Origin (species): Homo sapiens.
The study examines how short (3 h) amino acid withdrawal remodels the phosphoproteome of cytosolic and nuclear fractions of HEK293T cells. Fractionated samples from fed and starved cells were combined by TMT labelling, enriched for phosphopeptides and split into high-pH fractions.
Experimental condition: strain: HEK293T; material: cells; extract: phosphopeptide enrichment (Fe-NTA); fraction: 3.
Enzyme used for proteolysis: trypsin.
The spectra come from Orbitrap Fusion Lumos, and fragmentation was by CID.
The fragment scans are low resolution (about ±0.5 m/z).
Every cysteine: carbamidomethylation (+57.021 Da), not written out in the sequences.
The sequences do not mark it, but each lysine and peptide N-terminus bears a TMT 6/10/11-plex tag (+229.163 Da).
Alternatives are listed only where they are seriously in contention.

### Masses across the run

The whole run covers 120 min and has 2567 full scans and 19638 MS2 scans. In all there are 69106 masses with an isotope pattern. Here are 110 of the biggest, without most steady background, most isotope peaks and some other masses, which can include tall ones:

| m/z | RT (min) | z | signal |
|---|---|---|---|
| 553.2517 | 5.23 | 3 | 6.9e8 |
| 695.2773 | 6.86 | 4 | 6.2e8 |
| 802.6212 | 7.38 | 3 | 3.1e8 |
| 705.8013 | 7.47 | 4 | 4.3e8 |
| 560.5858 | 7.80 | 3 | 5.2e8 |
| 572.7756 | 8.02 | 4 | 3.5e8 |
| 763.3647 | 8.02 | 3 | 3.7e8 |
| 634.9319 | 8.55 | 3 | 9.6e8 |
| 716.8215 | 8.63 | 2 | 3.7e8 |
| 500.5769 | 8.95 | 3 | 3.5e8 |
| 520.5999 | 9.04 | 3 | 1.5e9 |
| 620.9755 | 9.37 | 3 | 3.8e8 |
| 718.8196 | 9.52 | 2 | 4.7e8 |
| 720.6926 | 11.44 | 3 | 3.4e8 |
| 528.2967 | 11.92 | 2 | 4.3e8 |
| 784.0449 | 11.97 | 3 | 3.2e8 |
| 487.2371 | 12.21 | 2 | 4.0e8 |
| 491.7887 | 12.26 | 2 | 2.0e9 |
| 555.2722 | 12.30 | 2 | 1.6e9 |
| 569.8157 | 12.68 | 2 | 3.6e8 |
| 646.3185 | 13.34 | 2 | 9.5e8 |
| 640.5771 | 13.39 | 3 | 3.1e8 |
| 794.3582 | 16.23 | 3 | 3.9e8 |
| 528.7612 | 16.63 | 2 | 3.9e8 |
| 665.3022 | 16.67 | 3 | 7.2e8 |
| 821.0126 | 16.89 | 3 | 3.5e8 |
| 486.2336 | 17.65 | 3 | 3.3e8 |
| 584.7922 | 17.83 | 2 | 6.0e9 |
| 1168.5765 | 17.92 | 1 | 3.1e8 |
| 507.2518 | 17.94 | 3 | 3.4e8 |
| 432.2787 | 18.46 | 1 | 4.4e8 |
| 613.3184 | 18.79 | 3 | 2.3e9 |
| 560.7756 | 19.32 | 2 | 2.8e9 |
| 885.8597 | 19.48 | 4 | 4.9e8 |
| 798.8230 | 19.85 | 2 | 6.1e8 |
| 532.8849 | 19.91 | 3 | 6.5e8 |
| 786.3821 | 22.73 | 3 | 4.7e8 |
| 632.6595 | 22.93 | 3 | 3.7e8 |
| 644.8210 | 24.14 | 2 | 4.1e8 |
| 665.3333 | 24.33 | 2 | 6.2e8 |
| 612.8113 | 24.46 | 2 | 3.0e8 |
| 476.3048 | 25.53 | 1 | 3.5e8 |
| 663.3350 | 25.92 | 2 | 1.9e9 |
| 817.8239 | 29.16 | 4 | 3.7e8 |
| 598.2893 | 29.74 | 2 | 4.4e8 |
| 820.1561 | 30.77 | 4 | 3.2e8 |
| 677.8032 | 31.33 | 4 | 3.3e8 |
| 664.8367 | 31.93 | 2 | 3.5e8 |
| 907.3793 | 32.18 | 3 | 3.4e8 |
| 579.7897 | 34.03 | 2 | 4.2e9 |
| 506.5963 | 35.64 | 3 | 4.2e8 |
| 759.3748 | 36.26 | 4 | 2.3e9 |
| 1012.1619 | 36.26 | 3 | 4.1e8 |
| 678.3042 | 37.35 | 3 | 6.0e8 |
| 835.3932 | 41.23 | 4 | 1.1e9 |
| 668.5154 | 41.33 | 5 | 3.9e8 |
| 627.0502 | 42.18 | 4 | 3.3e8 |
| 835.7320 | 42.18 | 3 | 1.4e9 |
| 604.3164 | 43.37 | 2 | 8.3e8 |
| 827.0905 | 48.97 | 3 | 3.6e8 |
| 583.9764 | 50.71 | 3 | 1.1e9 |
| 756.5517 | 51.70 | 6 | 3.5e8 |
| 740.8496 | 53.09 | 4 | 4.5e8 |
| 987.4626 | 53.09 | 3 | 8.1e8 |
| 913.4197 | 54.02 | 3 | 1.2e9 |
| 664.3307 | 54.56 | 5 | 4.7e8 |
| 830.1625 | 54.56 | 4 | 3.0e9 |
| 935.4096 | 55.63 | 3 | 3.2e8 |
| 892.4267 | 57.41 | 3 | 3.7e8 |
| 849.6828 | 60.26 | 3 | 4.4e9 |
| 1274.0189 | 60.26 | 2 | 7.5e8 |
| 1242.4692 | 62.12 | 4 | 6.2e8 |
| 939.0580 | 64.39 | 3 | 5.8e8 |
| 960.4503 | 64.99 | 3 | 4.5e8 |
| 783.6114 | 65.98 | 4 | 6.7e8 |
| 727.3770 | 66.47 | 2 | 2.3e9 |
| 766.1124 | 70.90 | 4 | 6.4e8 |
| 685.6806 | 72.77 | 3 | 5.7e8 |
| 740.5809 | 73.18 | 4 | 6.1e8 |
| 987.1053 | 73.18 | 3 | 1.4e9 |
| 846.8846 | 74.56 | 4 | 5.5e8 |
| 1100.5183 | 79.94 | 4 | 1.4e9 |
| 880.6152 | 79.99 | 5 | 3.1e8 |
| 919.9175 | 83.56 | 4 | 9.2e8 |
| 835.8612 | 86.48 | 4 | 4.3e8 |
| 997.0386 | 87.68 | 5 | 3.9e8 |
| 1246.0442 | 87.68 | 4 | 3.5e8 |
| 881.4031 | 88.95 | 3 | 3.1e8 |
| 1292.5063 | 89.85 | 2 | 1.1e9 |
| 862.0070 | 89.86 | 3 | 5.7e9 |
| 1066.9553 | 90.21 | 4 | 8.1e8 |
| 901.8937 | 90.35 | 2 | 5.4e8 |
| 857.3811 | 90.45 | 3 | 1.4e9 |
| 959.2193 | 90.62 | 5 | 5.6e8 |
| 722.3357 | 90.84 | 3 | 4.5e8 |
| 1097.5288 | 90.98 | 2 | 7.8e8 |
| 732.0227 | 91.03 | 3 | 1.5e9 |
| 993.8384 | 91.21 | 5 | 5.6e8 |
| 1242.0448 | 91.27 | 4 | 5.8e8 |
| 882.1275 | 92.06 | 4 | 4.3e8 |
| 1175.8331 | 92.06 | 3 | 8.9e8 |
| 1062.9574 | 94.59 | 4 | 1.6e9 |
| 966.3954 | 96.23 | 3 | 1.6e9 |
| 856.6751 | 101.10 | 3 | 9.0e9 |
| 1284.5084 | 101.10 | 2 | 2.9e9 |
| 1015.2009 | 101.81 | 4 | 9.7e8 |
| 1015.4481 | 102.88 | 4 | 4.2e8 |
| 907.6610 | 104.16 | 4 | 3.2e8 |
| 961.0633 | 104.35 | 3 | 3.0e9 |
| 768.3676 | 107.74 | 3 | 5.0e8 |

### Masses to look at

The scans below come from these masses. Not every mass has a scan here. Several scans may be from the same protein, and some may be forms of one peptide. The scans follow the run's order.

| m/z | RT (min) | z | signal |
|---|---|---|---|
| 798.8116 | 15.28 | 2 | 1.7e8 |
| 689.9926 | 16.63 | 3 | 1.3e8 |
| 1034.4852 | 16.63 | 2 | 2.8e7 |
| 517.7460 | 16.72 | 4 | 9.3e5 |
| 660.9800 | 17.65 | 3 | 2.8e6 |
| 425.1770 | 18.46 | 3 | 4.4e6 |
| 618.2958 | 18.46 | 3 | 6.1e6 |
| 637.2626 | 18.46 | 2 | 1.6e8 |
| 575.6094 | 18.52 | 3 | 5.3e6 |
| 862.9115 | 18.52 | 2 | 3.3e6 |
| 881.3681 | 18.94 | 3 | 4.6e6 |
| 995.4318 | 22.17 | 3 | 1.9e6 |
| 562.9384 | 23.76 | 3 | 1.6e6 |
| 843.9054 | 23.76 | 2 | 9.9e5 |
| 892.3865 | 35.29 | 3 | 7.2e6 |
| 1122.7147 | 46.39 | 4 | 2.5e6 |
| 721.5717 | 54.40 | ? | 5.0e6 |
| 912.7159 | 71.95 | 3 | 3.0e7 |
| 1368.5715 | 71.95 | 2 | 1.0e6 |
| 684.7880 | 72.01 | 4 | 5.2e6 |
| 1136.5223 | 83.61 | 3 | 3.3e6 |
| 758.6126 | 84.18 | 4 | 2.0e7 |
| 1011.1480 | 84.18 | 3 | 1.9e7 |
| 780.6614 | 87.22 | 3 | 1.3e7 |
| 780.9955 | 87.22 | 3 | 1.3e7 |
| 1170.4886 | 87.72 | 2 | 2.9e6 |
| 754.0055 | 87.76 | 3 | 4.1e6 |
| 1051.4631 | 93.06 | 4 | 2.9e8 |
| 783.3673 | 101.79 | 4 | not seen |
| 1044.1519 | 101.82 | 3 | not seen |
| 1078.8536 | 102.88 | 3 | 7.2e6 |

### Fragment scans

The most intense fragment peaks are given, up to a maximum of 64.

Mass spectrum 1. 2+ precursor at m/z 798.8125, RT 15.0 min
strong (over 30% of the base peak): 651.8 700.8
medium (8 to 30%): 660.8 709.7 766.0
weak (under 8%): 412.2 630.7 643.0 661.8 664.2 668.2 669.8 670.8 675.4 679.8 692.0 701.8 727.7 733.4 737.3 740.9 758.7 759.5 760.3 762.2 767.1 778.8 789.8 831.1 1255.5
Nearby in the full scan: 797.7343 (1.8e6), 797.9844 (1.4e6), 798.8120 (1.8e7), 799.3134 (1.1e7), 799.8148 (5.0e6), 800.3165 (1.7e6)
Peak labels: 762.2: y(5) | 668.2: b(3) +YFQ | 1255.5: b(7) | 664.2: y(5)-H3PO4 | 831.1: y(6)-H3PO4 | 737.3: b(4)-H3PO4 | 789.8: parent-H2O++
Peptide: YFQS[+79.9663]PS[+79.9663]RS[+79.9663]R (moderate, 70%)
Protein: Serine/arginine-rich splicing factor 7 (SRSF7, Q16629), if the peptide is right

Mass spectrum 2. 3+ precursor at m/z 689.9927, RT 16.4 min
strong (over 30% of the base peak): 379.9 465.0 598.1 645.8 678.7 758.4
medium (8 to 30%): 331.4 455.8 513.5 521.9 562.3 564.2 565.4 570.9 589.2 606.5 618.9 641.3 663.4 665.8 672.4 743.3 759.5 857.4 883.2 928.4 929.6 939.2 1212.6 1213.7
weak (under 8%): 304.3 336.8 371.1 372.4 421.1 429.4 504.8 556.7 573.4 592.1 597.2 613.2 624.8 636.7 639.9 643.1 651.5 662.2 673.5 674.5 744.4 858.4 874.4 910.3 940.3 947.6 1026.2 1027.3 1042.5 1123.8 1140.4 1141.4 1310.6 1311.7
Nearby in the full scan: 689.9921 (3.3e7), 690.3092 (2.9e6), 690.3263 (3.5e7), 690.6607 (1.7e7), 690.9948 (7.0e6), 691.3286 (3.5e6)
Peak labels: 564.2: y(4) | 331.4: y(5)++ +P | 758.4: y(6) +P | 379.9: y(6)++ | 939.2: y(7) +T[+79.9663] | 1026.2: y(8) +S | 513.5: y(8)++ | 1140.4: y(9) +N | 570.9: y(9)++ | 663.4: y(11)++ +NA | 573.4: b(4) | 672.4: b(5) +V | 743.3: b(6) +A | 857.4: b(7) +N | 928.4: b(8) +A | 465.0: b(8)++ | 565.4: b(10)++ +NS | 1310.6: b(11) +T[+79.9663] | 883.2: b(15)++ | 947.6: b(16)++ +E | 421.1: y(7)-H3PO4++ | 597.2: y(10)-H2O++ | 455.8: b(8)-H2O++ | 1212.6: b(11)-H3PO4 | 521.9: b(9)++ or y(9)-H3PO4++ | 606.5: y(10)++ or b(11)-H3PO4++ | 673.5: b(5) isotope | 744.4: b(6) isotope | 759.5: y(6) isotope | 858.4: b(7) isotope | 929.6: b(8) isotope | 940.3: y(7) isotope | 1027.3: y(8) isotope | 1141.4: y(9) isotope | 1213.7: b(11)-H3PO4 isotope | 1311.7: b(11) isotope
Peptide: SQGAVANANST[+79.9663]PPPYER (high, 95%)
Protein: RNA-binding protein 14 (RBM14, Q96PK6)

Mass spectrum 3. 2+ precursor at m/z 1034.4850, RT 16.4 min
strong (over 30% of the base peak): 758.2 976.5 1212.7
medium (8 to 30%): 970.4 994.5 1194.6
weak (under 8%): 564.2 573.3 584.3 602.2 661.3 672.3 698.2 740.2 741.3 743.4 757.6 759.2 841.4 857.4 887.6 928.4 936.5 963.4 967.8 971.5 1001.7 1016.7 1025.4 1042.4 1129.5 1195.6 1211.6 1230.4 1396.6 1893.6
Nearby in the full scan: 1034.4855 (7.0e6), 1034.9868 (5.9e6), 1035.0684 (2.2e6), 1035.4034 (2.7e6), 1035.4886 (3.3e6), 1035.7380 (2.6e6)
The same neutral mass as scan 2, at another charge and at about the same time. The peaks in common include that scan's b(4), b(5), b(6), b(7), y(4) and y(6).
Peak labels: 564.2: y(4) | 661.3: y(5) +P | 758.2: y(6) +P | 1211.6: y(10) | 573.3: b(4) | 672.3: b(5) +V | 743.4: b(6) +A | 857.4: b(7) +N | 1129.5: b(10) +ANS | 740.2: y(6)-H2O | 841.4: y(7)-H3PO4 | 1194.6: y(10)-NH3 | 1212.7: b(11)-H3PO4 | 759.2: y(6) isotope | 1195.6: y(10)-NH3 isotope
Peptide: SQGAVANANST[+79.9663]PPPYER (high, 95%)
Protein: RNA-binding protein 14 (RBM14, Q96PK6)

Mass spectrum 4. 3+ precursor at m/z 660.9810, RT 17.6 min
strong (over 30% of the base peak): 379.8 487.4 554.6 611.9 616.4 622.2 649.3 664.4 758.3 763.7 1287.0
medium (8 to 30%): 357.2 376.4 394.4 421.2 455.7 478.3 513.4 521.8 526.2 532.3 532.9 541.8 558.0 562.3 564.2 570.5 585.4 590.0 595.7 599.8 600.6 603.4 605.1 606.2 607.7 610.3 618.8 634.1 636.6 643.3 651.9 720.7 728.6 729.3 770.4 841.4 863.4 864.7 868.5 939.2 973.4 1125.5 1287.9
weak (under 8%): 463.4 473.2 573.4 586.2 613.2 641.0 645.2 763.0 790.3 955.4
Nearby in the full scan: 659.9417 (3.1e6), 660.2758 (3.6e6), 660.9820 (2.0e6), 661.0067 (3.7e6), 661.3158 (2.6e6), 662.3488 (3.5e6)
Compared with scan 3, this peptide measures about 87.03 Da lighter. Shared peaks include scan 3's y(4) and y(6). Moved by the same mass: scan 3's b(5) to 585.4 (b(4) here), b(7) to 770.4 (b(6) here).
Peak labels: 564.2: y(4) | 758.3: y(6) +PP | 379.8: y(6)++ | 939.2: y(7) +T[+79.9663] | 606.2: y(10)++ +ANS | 585.4: b(4) | 770.4: b(6) +AN | 955.4: b(8) +AN | 478.3: b(8)++ | 643.3: y(5)-H2O | 1125.5: b(10)-H3PO4 | 603.4: b(10)-H2O++ | 651.9: b(11)-H2O++ | 790.3: b(14)-H3PO4++ | 421.2: y(7)-H3PO4++ or b(7)++ | 521.8: b(9)++ or y(9)-H3PO4++ | 611.9: b(11)-H3PO4++ or b(10)++ | 841.4: b(7) or y(7)-H3PO4 | 586.2: b(4) isotope
Peptide: QGAVANANST[+79.9663]PPPYER (high, 85%); alternatively QGAVANANS[+79.9663]TPPPYER (very low, 15%)
The doubt is over which residue is modified.
Protein: RNA-binding protein 14 (RBM14, Q96PK6)

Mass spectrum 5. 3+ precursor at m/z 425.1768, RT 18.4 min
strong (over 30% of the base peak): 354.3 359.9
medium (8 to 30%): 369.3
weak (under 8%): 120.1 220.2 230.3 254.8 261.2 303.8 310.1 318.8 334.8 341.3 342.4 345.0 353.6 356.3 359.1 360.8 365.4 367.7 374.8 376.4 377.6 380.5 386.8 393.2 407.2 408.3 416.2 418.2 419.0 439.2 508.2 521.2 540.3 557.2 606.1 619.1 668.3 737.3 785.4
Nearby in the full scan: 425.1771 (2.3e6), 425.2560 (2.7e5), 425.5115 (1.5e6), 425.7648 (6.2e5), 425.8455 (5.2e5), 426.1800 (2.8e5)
Peak labels: 439.2: y(3) +PS[+79.9663]R | 220.2: y(3)++ | 606.1: y(4) +S[+79.9663] | 367.7: y(5)++ +Q | 540.3: b(2) +YF | 668.3: b(3) +Q | 341.3: y(3)-H3PO4 | 508.2: y(4)-H3PO4 | 254.8: y(4)-H3PO4++ | 369.3: b(4)-H3PO4++
Peptide: YFQS[+79.9663]PS[+79.9663]R (high, 90%)
Protein: Serine/arginine-rich splicing factor 7 (SRSF7, Q16629)

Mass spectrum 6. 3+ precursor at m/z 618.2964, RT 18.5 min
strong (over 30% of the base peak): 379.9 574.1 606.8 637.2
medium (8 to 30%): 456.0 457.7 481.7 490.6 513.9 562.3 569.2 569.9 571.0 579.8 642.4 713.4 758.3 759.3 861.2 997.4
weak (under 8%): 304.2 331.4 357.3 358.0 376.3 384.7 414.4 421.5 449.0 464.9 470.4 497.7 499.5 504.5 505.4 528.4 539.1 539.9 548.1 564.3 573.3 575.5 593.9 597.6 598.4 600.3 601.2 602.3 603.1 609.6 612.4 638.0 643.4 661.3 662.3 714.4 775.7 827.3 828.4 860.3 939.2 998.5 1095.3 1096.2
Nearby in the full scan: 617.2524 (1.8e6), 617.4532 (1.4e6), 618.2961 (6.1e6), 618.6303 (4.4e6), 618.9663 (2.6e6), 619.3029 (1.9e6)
Relative to scan 4, this peptide measures about 128.05 Da lighter. The peaks in common include that scan's y(4), y(6) and y(6)++. Moved by the same mass: that scan's b(6) to 642.4 (b(5) here), b(8) to 827.3 (b(7) here).
Peak labels: 304.2: y(2) +ER | 564.3: y(4) +PY | 661.3: y(5) +P | 758.3: y(6) +P | 379.9: y(6)++ | 470.4: y(7)++ +T[+79.9663] | 513.9: y(8)++ +S | 528.4: b(4) | 642.4: b(5) +N | 713.4: b(6) +A | 827.3: b(7) +N | 457.7: b(8)++ +S | 464.9: y(8)-H3PO4++ | 662.3: y(5) isotope | 714.4: b(6) isotope | 759.3: y(6) isotope | 828.4: b(7) isotope
Peptide: GAVANANST[+79.9663]PPPYER (moderate, 75%); alternatively GAVANANS[+79.9663]TPPPYER (very low, 25%)
The doubt is over which residue is modified.
Protein: RNA-binding protein 14 (RBM14, Q96PK6)

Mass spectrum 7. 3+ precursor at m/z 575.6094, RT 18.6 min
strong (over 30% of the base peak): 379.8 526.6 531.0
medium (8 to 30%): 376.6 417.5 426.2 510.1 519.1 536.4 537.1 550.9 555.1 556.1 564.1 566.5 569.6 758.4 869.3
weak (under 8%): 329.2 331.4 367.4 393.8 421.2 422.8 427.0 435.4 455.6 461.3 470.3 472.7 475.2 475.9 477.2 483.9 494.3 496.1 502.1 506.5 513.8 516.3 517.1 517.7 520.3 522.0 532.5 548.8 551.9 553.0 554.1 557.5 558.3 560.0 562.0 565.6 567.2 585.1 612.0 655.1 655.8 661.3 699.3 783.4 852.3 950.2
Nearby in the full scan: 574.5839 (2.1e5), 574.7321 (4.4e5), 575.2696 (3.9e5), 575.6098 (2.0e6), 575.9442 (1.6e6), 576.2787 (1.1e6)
Relative to scan 4, the neutral mass is about 256.11 Da lighter. Shared peaks include that scan's y(4), y(6) and y(6)++. Moved by the same mass: that scan's b(4) to 329.2 (b(1) here), b(8) to 699.3 (b(5) here).
Peak labels: 564.1: y(4) | 661.3: y(5) +P | 758.4: y(6) +P | 379.8: y(6)++ | 329.2: b(1) +V | 699.3: b(5) | 569.6: parent-H2O+++
Peptide: VANANST[+79.9663]PPPYER (high, 95%)
Protein: RNA-binding protein 14 (RBM14, Q96PK6)

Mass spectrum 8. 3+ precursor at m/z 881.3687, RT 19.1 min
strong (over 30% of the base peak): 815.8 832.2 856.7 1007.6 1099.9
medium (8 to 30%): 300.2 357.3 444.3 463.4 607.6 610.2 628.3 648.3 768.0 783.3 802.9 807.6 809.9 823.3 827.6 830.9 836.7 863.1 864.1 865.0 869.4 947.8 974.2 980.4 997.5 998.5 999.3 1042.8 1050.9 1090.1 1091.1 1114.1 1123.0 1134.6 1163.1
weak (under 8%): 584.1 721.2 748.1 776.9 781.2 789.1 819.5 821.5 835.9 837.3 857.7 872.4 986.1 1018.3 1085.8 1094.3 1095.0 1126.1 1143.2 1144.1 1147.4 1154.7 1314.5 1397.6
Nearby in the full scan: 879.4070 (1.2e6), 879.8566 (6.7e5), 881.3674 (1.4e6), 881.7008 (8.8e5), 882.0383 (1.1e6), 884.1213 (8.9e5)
Peak labels: 300.2: y(3) +PPS | 357.3: y(4) +G | 607.6: y(6) +YS | 1050.9: y(11) | 1099.9: b(18)++ | 748.1: b(12)-H3PO4++
Peptide: QGGYSQSNYNS[+79.9663]PGSGQNYSGPPS (very low, 35%); alternatively QGGYSQSNYNSPGS[+79.9663]GQNYSGPPS (very low, 30%); alternatively QGGYS[+79.9663]QSNYNSPGSGQNYSGPPS (very low, 10%); alternatively QGGYSQS[+79.9663]NYNSPGSGQNYSGPPS (very low, 5%)
The doubt is over which residue is modified.
Protein: Interleukin enhancer-binding factor 3 (ILF3, Q12906), if the peptide is right

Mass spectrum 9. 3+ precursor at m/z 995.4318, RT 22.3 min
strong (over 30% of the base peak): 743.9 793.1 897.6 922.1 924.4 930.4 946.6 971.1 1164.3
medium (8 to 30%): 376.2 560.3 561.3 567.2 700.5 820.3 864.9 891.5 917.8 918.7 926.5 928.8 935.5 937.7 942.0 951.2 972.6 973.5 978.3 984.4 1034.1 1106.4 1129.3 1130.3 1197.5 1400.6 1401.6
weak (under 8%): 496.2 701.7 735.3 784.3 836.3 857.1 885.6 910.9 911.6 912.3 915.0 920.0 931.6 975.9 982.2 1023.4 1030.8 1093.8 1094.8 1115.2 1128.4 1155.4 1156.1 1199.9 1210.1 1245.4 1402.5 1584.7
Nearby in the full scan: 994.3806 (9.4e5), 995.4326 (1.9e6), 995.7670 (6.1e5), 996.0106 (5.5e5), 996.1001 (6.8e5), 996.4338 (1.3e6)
Peak labels: 376.2: y(1) +K | 560.3: y(3) +PS | 912.3: y(6) +NAS[+79.9663] | 1155.4: y(8) +DQ | 1584.7: y(12) | 793.1: y(12)++ | 857.1: y(13)++ +Q | 885.6: y(14)++ +G | 928.8: y(15)++ +S | 1034.1: y(17)++ +PI | 496.2: b(2) +HE | 567.2: b(3) +A | 1128.4: b(8) | 1400.6: b(11) +SGQ | 972.6: b(16)++ | 1093.8: b(18)++ +QN | 1129.3: b(19)++ +A | 1023.4: y(7)-NH3 | 735.3: y(11)-H2O++ | 836.3: y(14)-H3PO4++ | 920.0: y(15)-H2O++ | 1197.5: b(9)-H2O | 1164.3: b(20)-H3PO4++ | 700.5: b(12)-H3PO4++ or y(5)-H3PO4 | 743.9: y(12)-H3PO4++ or y(11)++ | 820.3: b(6)-H3PO4 or b(13)-H2O++ | 561.3: y(3) isotope | 1401.6: b(11) isotope
Peptide: HEAPSS[+79.9663]PISGQPCGDDQNAS[+79.9663]PSK (moderate, 70%); alternatively HEAPS[+79.9663]SPISGQPCGDDQNAS[+79.9663]PSK (very low, 20%)
The doubt is over which residue is modified.
Protein: Nuclear receptor corepressor 1 (NCOR1, O75376)

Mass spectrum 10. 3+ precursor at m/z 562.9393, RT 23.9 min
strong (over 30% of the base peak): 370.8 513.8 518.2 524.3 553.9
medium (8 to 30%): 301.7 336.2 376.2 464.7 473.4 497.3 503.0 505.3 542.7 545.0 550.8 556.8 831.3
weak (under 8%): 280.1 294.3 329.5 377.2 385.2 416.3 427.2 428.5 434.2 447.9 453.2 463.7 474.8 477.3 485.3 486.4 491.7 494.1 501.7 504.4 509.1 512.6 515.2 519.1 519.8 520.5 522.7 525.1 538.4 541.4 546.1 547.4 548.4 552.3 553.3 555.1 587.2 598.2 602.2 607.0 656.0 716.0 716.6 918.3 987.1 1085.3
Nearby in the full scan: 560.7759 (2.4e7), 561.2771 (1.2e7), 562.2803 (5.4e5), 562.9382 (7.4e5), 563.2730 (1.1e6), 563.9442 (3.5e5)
Peak labels: 376.2: y(1) +K | 505.3: y(2) +E | 602.2: y(3) +P | 301.7: y(3)++ | 550.8: y(7)++ | 587.2: b(3) +M[+15.9949]PI | 831.3: b(5) +ED | 918.3: b(6) +S | 1085.3: b(7) +S[+79.9663] | 336.2: y(4)-H3PO4++ | 501.7: y(7)-H3PO4++ | 542.7: b(8)-H3PO4++
Peptide: M[+15.9949]PIEDSS[+79.9663]PEK (very high, 99%)
Protein: Nuclear receptor corepressor 1 (NCOR1, O75376)

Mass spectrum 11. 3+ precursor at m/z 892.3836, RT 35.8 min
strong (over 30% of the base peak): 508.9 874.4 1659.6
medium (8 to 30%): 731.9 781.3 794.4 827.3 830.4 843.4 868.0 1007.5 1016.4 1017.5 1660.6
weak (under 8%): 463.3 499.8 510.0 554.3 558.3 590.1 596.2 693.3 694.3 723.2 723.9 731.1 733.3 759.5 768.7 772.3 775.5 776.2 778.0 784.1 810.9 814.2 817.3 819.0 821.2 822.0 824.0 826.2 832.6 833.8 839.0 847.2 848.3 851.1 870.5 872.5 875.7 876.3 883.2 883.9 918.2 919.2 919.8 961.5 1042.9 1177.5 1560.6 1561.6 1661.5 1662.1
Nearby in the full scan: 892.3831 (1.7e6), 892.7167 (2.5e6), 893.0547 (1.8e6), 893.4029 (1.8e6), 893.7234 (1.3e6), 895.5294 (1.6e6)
Peak labels: 463.3: y(2) +SK | 693.3: y(4) +DD | 1016.4: y(7) +PPE | 508.9: y(7)++ | 558.3: y(8)++ +V | 723.2: b(11)++ | 1560.6: b(12) +D | 1659.6: b(13) +V | 731.9: b(12)-H3PO4++ | 821.2: b(13)-H2O++ | 830.4: b(13)++ or y(13)-H3PO4++ | 694.3: y(4) isotope | 1017.5: y(7) isotope | 1660.6: b(13) isotope
Peptide: GSSEQAES[+79.9663]DNMDVPPEDDSK (moderate, 80%)
Protein: Interleukin enhancer-binding factor 3 (ILF3, Q12906), if the peptide is right

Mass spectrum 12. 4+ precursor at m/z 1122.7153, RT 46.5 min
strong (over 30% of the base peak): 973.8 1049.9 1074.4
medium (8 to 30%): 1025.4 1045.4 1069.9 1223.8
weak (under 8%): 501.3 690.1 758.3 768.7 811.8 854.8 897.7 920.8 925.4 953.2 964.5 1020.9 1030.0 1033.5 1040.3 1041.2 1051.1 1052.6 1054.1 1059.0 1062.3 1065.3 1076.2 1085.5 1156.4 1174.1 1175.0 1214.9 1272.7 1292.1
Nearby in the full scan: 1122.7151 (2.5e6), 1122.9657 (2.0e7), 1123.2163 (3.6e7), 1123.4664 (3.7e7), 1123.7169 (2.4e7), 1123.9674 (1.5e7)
Peak labels: -
Peptide: not identified

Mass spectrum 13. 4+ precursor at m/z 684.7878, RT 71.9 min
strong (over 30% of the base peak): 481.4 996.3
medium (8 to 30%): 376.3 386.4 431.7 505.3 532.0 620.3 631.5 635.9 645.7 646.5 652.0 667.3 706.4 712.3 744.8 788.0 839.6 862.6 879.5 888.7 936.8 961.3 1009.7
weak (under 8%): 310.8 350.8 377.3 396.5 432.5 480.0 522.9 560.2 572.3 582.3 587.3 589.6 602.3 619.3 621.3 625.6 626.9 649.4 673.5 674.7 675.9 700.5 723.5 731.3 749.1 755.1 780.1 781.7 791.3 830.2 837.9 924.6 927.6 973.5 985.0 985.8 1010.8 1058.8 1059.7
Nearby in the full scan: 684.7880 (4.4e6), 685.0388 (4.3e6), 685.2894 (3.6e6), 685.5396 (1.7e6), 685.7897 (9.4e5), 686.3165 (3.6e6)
Peak labels: 376.3: y(1) +K | 505.3: y(2) +E | 620.3: y(3) +D | 837.9: y(11)++ | 888.7: y(12)++ +T | 973.5: y(14)++ +AV | 631.5: b(5) | 791.3: b(6) +C | 862.6: b(7) +A | 481.4: b(8)++ +V | 532.0: b(9)++ +T | 645.7: b(11)++ +DL | 839.6: y(12)-H3PO4++ | 924.6: y(14)-H3PO4++ | 936.8: b(16)-H3PO4++ | 377.3: y(1) isotope | 621.3: y(3) isotope
Peptide: TSAAACAVTDLS[+79.9663]DDS[+79.9663]DFDEK (very high, 98%)
Protein: Something about silencing protein 10 (UTP3, Q9NQZ2)

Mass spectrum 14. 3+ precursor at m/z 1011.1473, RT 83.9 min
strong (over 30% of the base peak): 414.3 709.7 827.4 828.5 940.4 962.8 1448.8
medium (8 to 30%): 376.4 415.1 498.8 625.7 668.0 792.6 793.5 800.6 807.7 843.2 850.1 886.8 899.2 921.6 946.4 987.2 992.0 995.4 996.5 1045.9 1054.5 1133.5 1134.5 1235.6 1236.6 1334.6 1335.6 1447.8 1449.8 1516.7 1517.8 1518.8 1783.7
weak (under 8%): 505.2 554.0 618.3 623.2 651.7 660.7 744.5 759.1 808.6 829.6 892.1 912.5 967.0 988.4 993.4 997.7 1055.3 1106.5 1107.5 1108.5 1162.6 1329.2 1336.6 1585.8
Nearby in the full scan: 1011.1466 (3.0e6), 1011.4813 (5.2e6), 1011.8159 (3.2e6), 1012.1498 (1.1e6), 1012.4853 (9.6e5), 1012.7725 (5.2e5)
Peak labels: 376.4: y(1) +K | 505.2: y(2) +E | 827.4: y(5) +PPQ | 414.3: y(5)++ | 995.4: y(7) +PA | 1162.6: y(8) +S[+79.9663] | 709.7: y(11)++ +PAS | 792.6: y(12)++ +S[+79.9663] | 899.2: y(14)++ +VI | 623.2: b(3) +YET | 993.4: b(7) | 1106.5: b(8) +I | 1235.6: b(9) +E | 618.3: b(9)++ | 1334.6: b(10) +V | 668.0: b(10)++ | 1447.8: b(11) +I | 892.1: b(14)++ +S[+79.9663]PA | 800.6: y(13)-H3PO4++ | 1516.7: b(12)-H3PO4 | 759.1: b(12)-H3PO4++ | 843.2: b(14)-H3PO4++ | 886.8: b(15)-H3PO4++ | 1054.5: b(18)-H3PO4++ | 807.7: b(13)-H3PO4++ or b(12)++ | 996.5: y(7) isotope | 1236.6: b(9) isotope
Peptide: YETPSDAIEVIS[+79.9663]PASS[+79.9663]PAPPQEK (high, 90%)
Protein: Nuclear receptor corepressor 1 (NCOR1, O75376)

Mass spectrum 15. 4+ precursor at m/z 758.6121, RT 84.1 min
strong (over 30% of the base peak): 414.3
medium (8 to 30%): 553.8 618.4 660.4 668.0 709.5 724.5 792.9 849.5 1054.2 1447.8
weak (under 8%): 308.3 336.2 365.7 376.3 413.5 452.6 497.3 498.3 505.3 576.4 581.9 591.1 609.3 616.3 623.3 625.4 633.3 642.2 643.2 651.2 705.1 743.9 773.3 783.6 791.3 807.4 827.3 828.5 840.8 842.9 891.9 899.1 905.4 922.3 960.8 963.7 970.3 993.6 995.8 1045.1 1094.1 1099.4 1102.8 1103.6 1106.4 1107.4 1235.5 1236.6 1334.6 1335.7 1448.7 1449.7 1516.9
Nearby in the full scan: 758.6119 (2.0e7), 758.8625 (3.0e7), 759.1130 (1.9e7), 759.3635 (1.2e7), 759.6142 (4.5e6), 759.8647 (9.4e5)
The same neutral mass as scan 14, at another charge and at about the same time. The peaks in common include scan 14's b(11), y(1), y(2), y(5), y(5)++, y(11)++, y(12)++ and y(14)++.
Peak labels: 376.3: y(1) +K | 505.3: y(2) +E | 633.3: y(3) +Q | 365.7: y(4)++ +P | 827.3: y(5) +P | 414.3: y(5)++ | 581.9: y(8)++ +S[+79.9663]PA | 625.4: y(9)++ +S | 709.5: y(11)++ +PA | 792.9: y(12)++ +S[+79.9663] | 849.5: y(13)++ +I | 899.1: y(14)++ +V | 963.7: y(15)++ +E | 623.3: b(3) +YET | 993.6: b(7) | 1106.4: b(8) +I | 553.8: b(8)++ | 1235.5: b(9) +E | 618.4: b(9)++ | 1334.6: b(10) +V | 668.0: b(10)++ | 1447.8: b(11) +I | 724.5: b(11)++ | 660.4: y(11)-H3PO4++ | 743.9: y(12)-H3PO4++ | 1516.9: b(12)-H3PO4 | 842.9: b(14)-H3PO4++ | 1054.2: b(18)-H3PO4++ | 1094.1: b(18)-H2O++ | 828.5: y(5) isotope | 1107.4: b(8) isotope | 1236.6: b(9) isotope | 1335.7: b(10) isotope | 1448.7: b(11) isotope
Peptide: YETPSDAIEVIS[+79.9663]PASS[+79.9663]PAPPQEK (high, 95%); alternatively YETPSDAIEVIS[+79.9663]PAS[+79.9663]SPAPPQEK (very low, 5%)
The doubt is over which residue is modified.
Protein: Nuclear receptor corepressor 1 (NCOR1, O75376)

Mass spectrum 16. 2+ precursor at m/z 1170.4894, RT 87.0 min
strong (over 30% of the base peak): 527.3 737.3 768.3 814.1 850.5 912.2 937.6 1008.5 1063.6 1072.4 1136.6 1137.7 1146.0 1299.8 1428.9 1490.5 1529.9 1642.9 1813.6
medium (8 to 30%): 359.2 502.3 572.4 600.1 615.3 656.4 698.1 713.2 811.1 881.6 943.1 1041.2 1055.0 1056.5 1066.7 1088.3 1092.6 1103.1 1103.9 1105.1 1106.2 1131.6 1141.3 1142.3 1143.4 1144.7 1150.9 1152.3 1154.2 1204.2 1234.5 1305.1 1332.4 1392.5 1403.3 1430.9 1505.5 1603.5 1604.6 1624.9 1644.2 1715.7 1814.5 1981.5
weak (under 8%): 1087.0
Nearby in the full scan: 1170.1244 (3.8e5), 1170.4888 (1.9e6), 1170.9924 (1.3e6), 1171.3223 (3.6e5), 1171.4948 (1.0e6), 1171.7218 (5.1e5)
Peak labels: 698.1: y(5) | 811.1: y(6) +L | 912.2: y(7) +T | 1041.2: y(8) +E | 1204.2: y(9) +Y | 1332.4: y(10) +Q | 1403.3: y(11) +A | 1490.5: y(12) +S | 1603.5: y(13) +L | 1813.6: y(15) +PL | 1981.5: y(17) +PA | 359.2: b(1) +E | 527.3: b(3) +PA | 737.3: b(5) +PL | 850.5: b(6) +L | 937.6: b(7) +S | 1008.5: b(8) +A | 1136.6: b(9) +Q | 1299.8: b(10) +Y | 1428.9: b(11) +E | 1529.9: b(12) +T | 1642.9: b(13) +L | 600.1: y(5)-H3PO4 | 713.2: y(6)-H3PO4 | 814.1: y(7)-H3PO4 | 943.1: y(8)-H3PO4 | 1106.2: y(9)-H3PO4 | 1234.5: y(10)-H3PO4 | 1392.5: y(12)-H3PO4 | 1505.5: y(13)-H3PO4 | 1715.7: y(15)-H3PO4 | 1624.9: b(13)-H2O | 1137.7: b(9) isotope | 1604.6: y(13) isotope | 1814.5: y(15) isotope
Peptide: EPAPLLSAQYETLS[+79.9663]DS[+79.9663]DD (very high, 99%)
Protein: Nuclear receptor corepressor 1 (NCOR1, O75376)

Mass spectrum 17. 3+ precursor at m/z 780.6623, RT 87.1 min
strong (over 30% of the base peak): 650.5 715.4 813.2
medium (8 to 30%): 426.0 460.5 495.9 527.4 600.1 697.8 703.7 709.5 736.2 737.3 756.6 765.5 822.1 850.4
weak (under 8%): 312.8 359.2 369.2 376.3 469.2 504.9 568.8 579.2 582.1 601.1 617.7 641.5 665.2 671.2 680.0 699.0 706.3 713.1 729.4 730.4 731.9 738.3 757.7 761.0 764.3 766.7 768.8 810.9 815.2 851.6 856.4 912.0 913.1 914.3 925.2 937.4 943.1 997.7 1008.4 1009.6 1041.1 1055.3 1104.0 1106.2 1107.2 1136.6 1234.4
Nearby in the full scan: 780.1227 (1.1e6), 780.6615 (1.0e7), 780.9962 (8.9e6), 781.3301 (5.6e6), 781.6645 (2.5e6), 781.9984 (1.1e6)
Same neutral mass as scan 16, at another charge and at about the same time. The peaks in common include that scan's b(6), b(7), b(8), b(9), y(5), y(6), y(7) and y(8).
Peak labels: 697.8: y(5) | 810.9: y(6) +L | 912.0: y(7) +T | 1041.1: y(8) +E | 359.2: b(1) +E | 737.3: b(5) | 850.4: b(6) +L | 937.4: b(7) +S | 1008.4: b(8) +A | 1136.6: b(9) +Q | 568.8: b(9)++ | 650.5: b(10)++ +Y | 765.5: b(12)++ +ET | 822.1: b(13)++ +L | 1104.0: b(17)++ | 600.1: y(5)-H3PO4 | 713.1: y(6)-H3PO4 | 943.1: y(8)-H3PO4 | 1106.2: y(9)-H3PO4 | 1234.4: y(10)-H3PO4 | 756.6: b(12)-H2O++ | 813.2: b(13)-H2O++ | 856.4: b(14)-H3PO4++ | 601.1: y(5)-H3PO4 isotope | 699.0: y(5) isotope | 738.3: b(5) isotope | 851.6: b(6) isotope | 913.1: y(7) isotope | 1107.2: y(9)-H3PO4 isotope
Peptide: EPAPLLSAQYETLS[+79.9663]DS[+79.9663]DD (very high, 98%)
Protein: Nuclear receptor corepressor 1 (NCOR1, O75376)

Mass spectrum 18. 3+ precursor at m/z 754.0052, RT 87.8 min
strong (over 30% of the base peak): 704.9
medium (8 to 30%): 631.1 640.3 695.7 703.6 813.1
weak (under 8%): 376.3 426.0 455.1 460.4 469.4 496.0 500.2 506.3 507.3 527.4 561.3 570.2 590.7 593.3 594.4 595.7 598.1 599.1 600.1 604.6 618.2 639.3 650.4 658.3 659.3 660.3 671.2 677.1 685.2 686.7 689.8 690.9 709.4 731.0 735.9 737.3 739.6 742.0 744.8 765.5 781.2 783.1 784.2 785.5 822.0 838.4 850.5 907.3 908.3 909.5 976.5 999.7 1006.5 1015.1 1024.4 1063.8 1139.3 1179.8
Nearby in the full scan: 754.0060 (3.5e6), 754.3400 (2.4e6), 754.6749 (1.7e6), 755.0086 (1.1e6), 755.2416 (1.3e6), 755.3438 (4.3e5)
Against scan 16, the neutral mass is about 79.97 Da lighter. Recurring here: scan 16's b(3) and b(5). Shifted by that mass: scan 16's y(5) to 618.2.
Peak labels: 618.2: y(5) | 527.4: b(3) +EPA | 737.3: b(5) +PL | 650.4: b(10)++ | 765.5: b(12)++ +ET | 822.0: b(13)++ +L | 1006.5: b(16)++ +SDS[+79.9663] | 813.1: b(13)-H2O++
Peptide: EPAPLLSAQYETLSDS[+79.9663]DD (low, 50%); alternatively EPAPLLSAQYETLS[+79.9663]DSDD (very low, 35%)
The doubt is over which residue is modified.
Protein: Nuclear receptor corepressor 1 (NCOR1, O75376)

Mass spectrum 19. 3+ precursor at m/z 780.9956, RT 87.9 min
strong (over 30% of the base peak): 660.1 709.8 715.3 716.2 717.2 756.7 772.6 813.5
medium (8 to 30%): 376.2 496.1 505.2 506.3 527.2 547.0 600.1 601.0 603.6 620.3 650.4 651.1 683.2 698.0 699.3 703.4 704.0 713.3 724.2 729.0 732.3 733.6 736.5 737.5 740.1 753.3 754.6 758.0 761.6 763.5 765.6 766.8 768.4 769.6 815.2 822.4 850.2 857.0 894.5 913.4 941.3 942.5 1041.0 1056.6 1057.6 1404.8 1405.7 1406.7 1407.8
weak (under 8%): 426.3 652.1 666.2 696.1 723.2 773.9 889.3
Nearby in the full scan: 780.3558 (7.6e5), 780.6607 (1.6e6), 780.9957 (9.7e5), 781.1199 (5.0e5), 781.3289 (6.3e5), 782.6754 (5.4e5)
Peak labels: 698.0: y(5) | 527.2: b(3) +EPA | 737.5: b(5) +PL | 650.4: b(10)++ | 715.3: b(11)++ +E | 765.6: b(12)++ +T | 600.1: y(5)-H3PO4 | 713.3: y(6)-H3PO4 | 756.7: b(12)-H2O++ | 822.4: b(13)++ or a(6)
Peptide: EPAPLLSAQYETLS[+79.9663]DS[+79.9663]DD as its M+1 isotope (moderate, 70%)
Protein: Nuclear receptor corepressor 1 (NCOR1, O75376), if the peptide is right

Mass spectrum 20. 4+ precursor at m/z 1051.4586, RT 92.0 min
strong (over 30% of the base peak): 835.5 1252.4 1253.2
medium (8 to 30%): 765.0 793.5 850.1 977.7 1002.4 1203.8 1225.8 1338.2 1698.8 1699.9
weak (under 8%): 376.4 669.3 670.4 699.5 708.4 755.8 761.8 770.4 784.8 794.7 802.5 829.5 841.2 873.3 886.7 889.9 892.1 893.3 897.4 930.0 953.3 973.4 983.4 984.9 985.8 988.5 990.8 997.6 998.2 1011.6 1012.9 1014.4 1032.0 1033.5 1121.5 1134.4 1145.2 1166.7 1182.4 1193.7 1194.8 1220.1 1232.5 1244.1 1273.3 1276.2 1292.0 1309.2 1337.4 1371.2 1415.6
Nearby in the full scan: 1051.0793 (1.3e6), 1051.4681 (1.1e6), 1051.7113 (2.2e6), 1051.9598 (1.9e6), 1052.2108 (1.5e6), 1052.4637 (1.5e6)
Peak labels: 988.5: y(8) | 761.8: y(12)++ | 1252.4: y(21)++ | 835.5: y(21)+++ | 1309.2: y(22)++ +L | 1337.4: y(23)++ +G | 669.3: b(5) | 770.4: b(6) +T | 1014.4: b(8) +DE | 1415.6: b(12) | 793.5: b(14)++ +LG | 1698.8: b(15) +L | 850.1: b(15)++ | 1166.7: b(22)-H3PO4++ | 1203.8: y(20)++ or y(21)-H3PO4++ | 670.4: b(5) isotope | 1699.9: b(15) isotope
Peptide: AGPTLTDENGDDLGLPPS[+79.9663]PGDTSYYQDQVDDFHEAR as its M+1 isotope (very low, 35%); alternatively AGPTLTDENGDDLGLPPSPGDT[+79.9663]SYYQDQVDDFHEAR as its M+1 isotope (very low, 25%); alternatively AGPTLTDENGDDLGLPPSPGDTS[+79.9663]YYQDQVDDFHEAR as its M+1 isotope (very low, 15%); alternatively AGPTLTDENGDDLGLPPSPGDTSY[+79.9663]YQDQVDDFHEAR as its M+1 isotope (very low, 10%)
The doubt is over which residue is modified.
Protein: Something about silencing protein 10 (UTP3, Q9NQZ2)

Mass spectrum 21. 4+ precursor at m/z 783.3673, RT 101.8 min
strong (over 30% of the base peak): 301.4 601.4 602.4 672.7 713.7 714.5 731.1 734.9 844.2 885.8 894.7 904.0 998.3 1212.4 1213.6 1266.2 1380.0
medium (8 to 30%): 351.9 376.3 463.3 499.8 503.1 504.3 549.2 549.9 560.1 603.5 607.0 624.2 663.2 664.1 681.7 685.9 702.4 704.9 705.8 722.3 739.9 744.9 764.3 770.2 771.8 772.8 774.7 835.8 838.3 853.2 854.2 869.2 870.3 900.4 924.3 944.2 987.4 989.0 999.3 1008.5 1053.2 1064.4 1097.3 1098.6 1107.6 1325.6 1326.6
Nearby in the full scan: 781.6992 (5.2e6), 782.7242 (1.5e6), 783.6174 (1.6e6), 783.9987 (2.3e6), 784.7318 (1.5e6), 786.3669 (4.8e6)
Peak labels: 376.3: y(1) +K | 601.4: y(3) +PQ | 301.4: y(3)++ | 702.4: y(4) +T | 351.9: y(4)++ | 731.1: y(11)++ | 853.2: y(13)++ +DE | 869.2: b(5) | 998.3: b(6) +E | 1097.3: b(7) +V | 1212.4: b(8) +D | 1325.6: b(9) +I | 835.8: b(12)++ +TDE | 885.8: b(13)++ +V | 1064.4: b(16)++ +DEL | 1107.6: b(17)++ +S | 987.4: y(7)-NH3 | 1098.6: b(17)-H2O++ | 900.4: b(6)-H3PO4 or y(6)-NH3 | 602.4: y(3) isotope | 999.3: b(6) isotope | 1326.6: b(9) isotope
Peptide: LS[+79.9663]DDEEVDITDEVDELSSQTPQK (very high, 99%)
Protein: Deubiquitinase MYSM1 (MYSM1, Q5VVJ2)

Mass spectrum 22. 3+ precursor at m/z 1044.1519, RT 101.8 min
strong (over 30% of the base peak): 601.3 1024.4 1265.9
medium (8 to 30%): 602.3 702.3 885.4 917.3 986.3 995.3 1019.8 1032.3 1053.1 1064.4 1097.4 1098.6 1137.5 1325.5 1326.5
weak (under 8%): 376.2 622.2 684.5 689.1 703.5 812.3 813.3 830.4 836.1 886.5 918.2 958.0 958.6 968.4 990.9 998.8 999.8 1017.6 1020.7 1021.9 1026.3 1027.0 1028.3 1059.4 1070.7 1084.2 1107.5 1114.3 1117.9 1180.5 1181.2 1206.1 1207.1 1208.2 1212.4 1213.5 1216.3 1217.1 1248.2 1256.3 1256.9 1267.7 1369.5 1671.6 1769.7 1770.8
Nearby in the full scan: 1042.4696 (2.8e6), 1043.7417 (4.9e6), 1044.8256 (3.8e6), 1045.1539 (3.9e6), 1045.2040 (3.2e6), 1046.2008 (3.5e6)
The same neutral mass as scan 21, in a different charge state and at about the same time. Shared peaks include that scan's b(8), b(9), b(13)++, b(16)++, b(17)++, y(1), y(3) and y(4).
Peak labels: 376.2: y(1) +K | 601.3: y(3) +PQ | 702.3: y(4) +T | 830.4: y(5) +Q | 917.3: y(6) +S | 1017.6: y(16)++ | 1097.4: b(7) | 1212.4: b(8) +D | 1325.5: b(9) +I | 1769.7: b(13) | 885.4: b(13)++ | 1064.4: b(16)++ +DEL | 1107.5: b(17)++ +S | 1265.9: b(20)++ +SQT | 1671.6: b(13)-H3PO4 | 1206.1: b(19)-H2O++ | 602.3: y(3) isotope | 918.2: y(6) isotope | 1098.6: b(7) isotope | 1213.5: b(8) isotope | 1326.5: b(9) isotope | 1770.8: b(13) isotope
Peptide: LS[+79.9663]DDEEVDITDEVDELSSQTPQK (very high, 99%)
Protein: Deubiquitinase MYSM1 (MYSM1, Q5VVJ2)

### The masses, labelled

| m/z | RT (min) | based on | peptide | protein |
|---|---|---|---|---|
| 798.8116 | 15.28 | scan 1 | YFQS[+79.9663]PS[+79.9663]RS[+79.9663]R (uncertain) | SRSF7, if the peptide is right |
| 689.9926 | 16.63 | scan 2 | SQGAVANANST[+79.9663]PPPYER | RBM14 |
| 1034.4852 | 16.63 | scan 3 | SQGAVANANST[+79.9663]PPPYER | RBM14 |
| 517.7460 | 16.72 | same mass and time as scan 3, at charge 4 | SQGAVANANST[+79.9663]PPPYER | RBM14 |
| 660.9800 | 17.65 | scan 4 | QGAVANANST[+79.9663]PPPYER (site uncertain) | RBM14 |
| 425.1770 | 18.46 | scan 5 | YFQS[+79.9663]PS[+79.9663]R | SRSF7 |
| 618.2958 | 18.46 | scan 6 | GAVANANST[+79.9663]PPPYER (site uncertain) | RBM14 |
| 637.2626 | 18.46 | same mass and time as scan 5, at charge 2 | YFQS[+79.9663]PS[+79.9663]R | SRSF7 |
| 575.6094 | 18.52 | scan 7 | VANANST[+79.9663]PPPYER | RBM14 |
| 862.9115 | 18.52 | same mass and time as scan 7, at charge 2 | VANANST[+79.9663]PPPYER | RBM14 |
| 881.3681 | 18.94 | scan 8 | QGGYSQSNYNS[+79.9663]PGSGQNYSGPPS (only a guess) | ILF3, if the peptide is right |
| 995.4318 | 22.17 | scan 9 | HEAPSS[+79.9663]PISGQPCGDDQNAS[+79.9663]PSK (site uncertain) | NCOR1 |
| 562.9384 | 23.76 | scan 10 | M[+15.9949]PIEDSS[+79.9663]PEK | NCOR1 |
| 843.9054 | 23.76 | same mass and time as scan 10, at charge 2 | M[+15.9949]PIEDSS[+79.9663]PEK | NCOR1 |
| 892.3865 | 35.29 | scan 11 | GSSEQAES[+79.9663]DNMDVPPEDDSK (uncertain) | ILF3, if the peptide is right |
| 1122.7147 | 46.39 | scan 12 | no label | - |
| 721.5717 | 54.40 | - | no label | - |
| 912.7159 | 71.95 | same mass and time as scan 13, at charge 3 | TSAAACAVTDLS[+79.9663]DDS[+79.9663]DFDEK | UTP3 |
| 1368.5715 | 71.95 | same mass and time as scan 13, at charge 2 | TSAAACAVTDLS[+79.9663]DDS[+79.9663]DFDEK | UTP3 |
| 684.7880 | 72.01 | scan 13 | TSAAACAVTDLS[+79.9663]DDS[+79.9663]DFDEK | UTP3 |
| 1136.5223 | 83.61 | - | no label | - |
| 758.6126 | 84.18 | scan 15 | YETPSDAIEVIS[+79.9663]PASS[+79.9663]PAPPQEK (site uncertain) | NCOR1 |
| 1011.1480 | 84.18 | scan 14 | YETPSDAIEVIS[+79.9663]PASS[+79.9663]PAPPQEK | NCOR1 |
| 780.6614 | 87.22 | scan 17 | EPAPLLSAQYETLS[+79.9663]DS[+79.9663]DD | NCOR1 |
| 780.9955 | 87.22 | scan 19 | EPAPLLSAQYETLS[+79.9663]DS[+79.9663]DD as its M+1 isotope (uncertain) | NCOR1, if the peptide is right |
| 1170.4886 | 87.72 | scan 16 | EPAPLLSAQYETLS[+79.9663]DS[+79.9663]DD | NCOR1 |
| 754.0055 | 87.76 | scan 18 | EPAPLLSAQYETLSDS[+79.9663]DD (site uncertain) | NCOR1 |
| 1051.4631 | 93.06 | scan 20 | AGPTLTDENGDDLGLPPS[+79.9663]PGDTSYYQDQVDDFHEAR as its M+1 isotope (site uncertain) | UTP3 |
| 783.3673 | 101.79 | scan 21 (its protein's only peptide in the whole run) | LS[+79.9663]DDEEVDITDEVDELSSQTPQK | MYSM1 (rests on one peptide) |
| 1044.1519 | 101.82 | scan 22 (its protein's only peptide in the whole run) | LS[+79.9663]DDEEVDITDEVDELSSQTPQK | MYSM1 (rests on one peptide) |
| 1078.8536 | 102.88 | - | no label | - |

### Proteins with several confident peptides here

- Scans 2, 3, 4, 6 and 7: 4 peptides of RNA-binding protein 14 (RBM14, Q96PK6). These scans cover residues 562-578 of its 669 residues.
- Scans 9, 10, 14, 15, 16, 17 and 18: 4 peptides of Nuclear receptor corepressor 1 (NCOR1, O75376). These scans cover residues 153-175, 1190-1199, 1966-1988 and 2423-2440 of its 2440 residues. Scan 19 may belong here too.
- Scans 13 and 20: 2 peptides of Something about silencing protein 10 (UTP3, Q9NQZ2). These scans cover residues 20-55 and 354-373 of its 479 residues.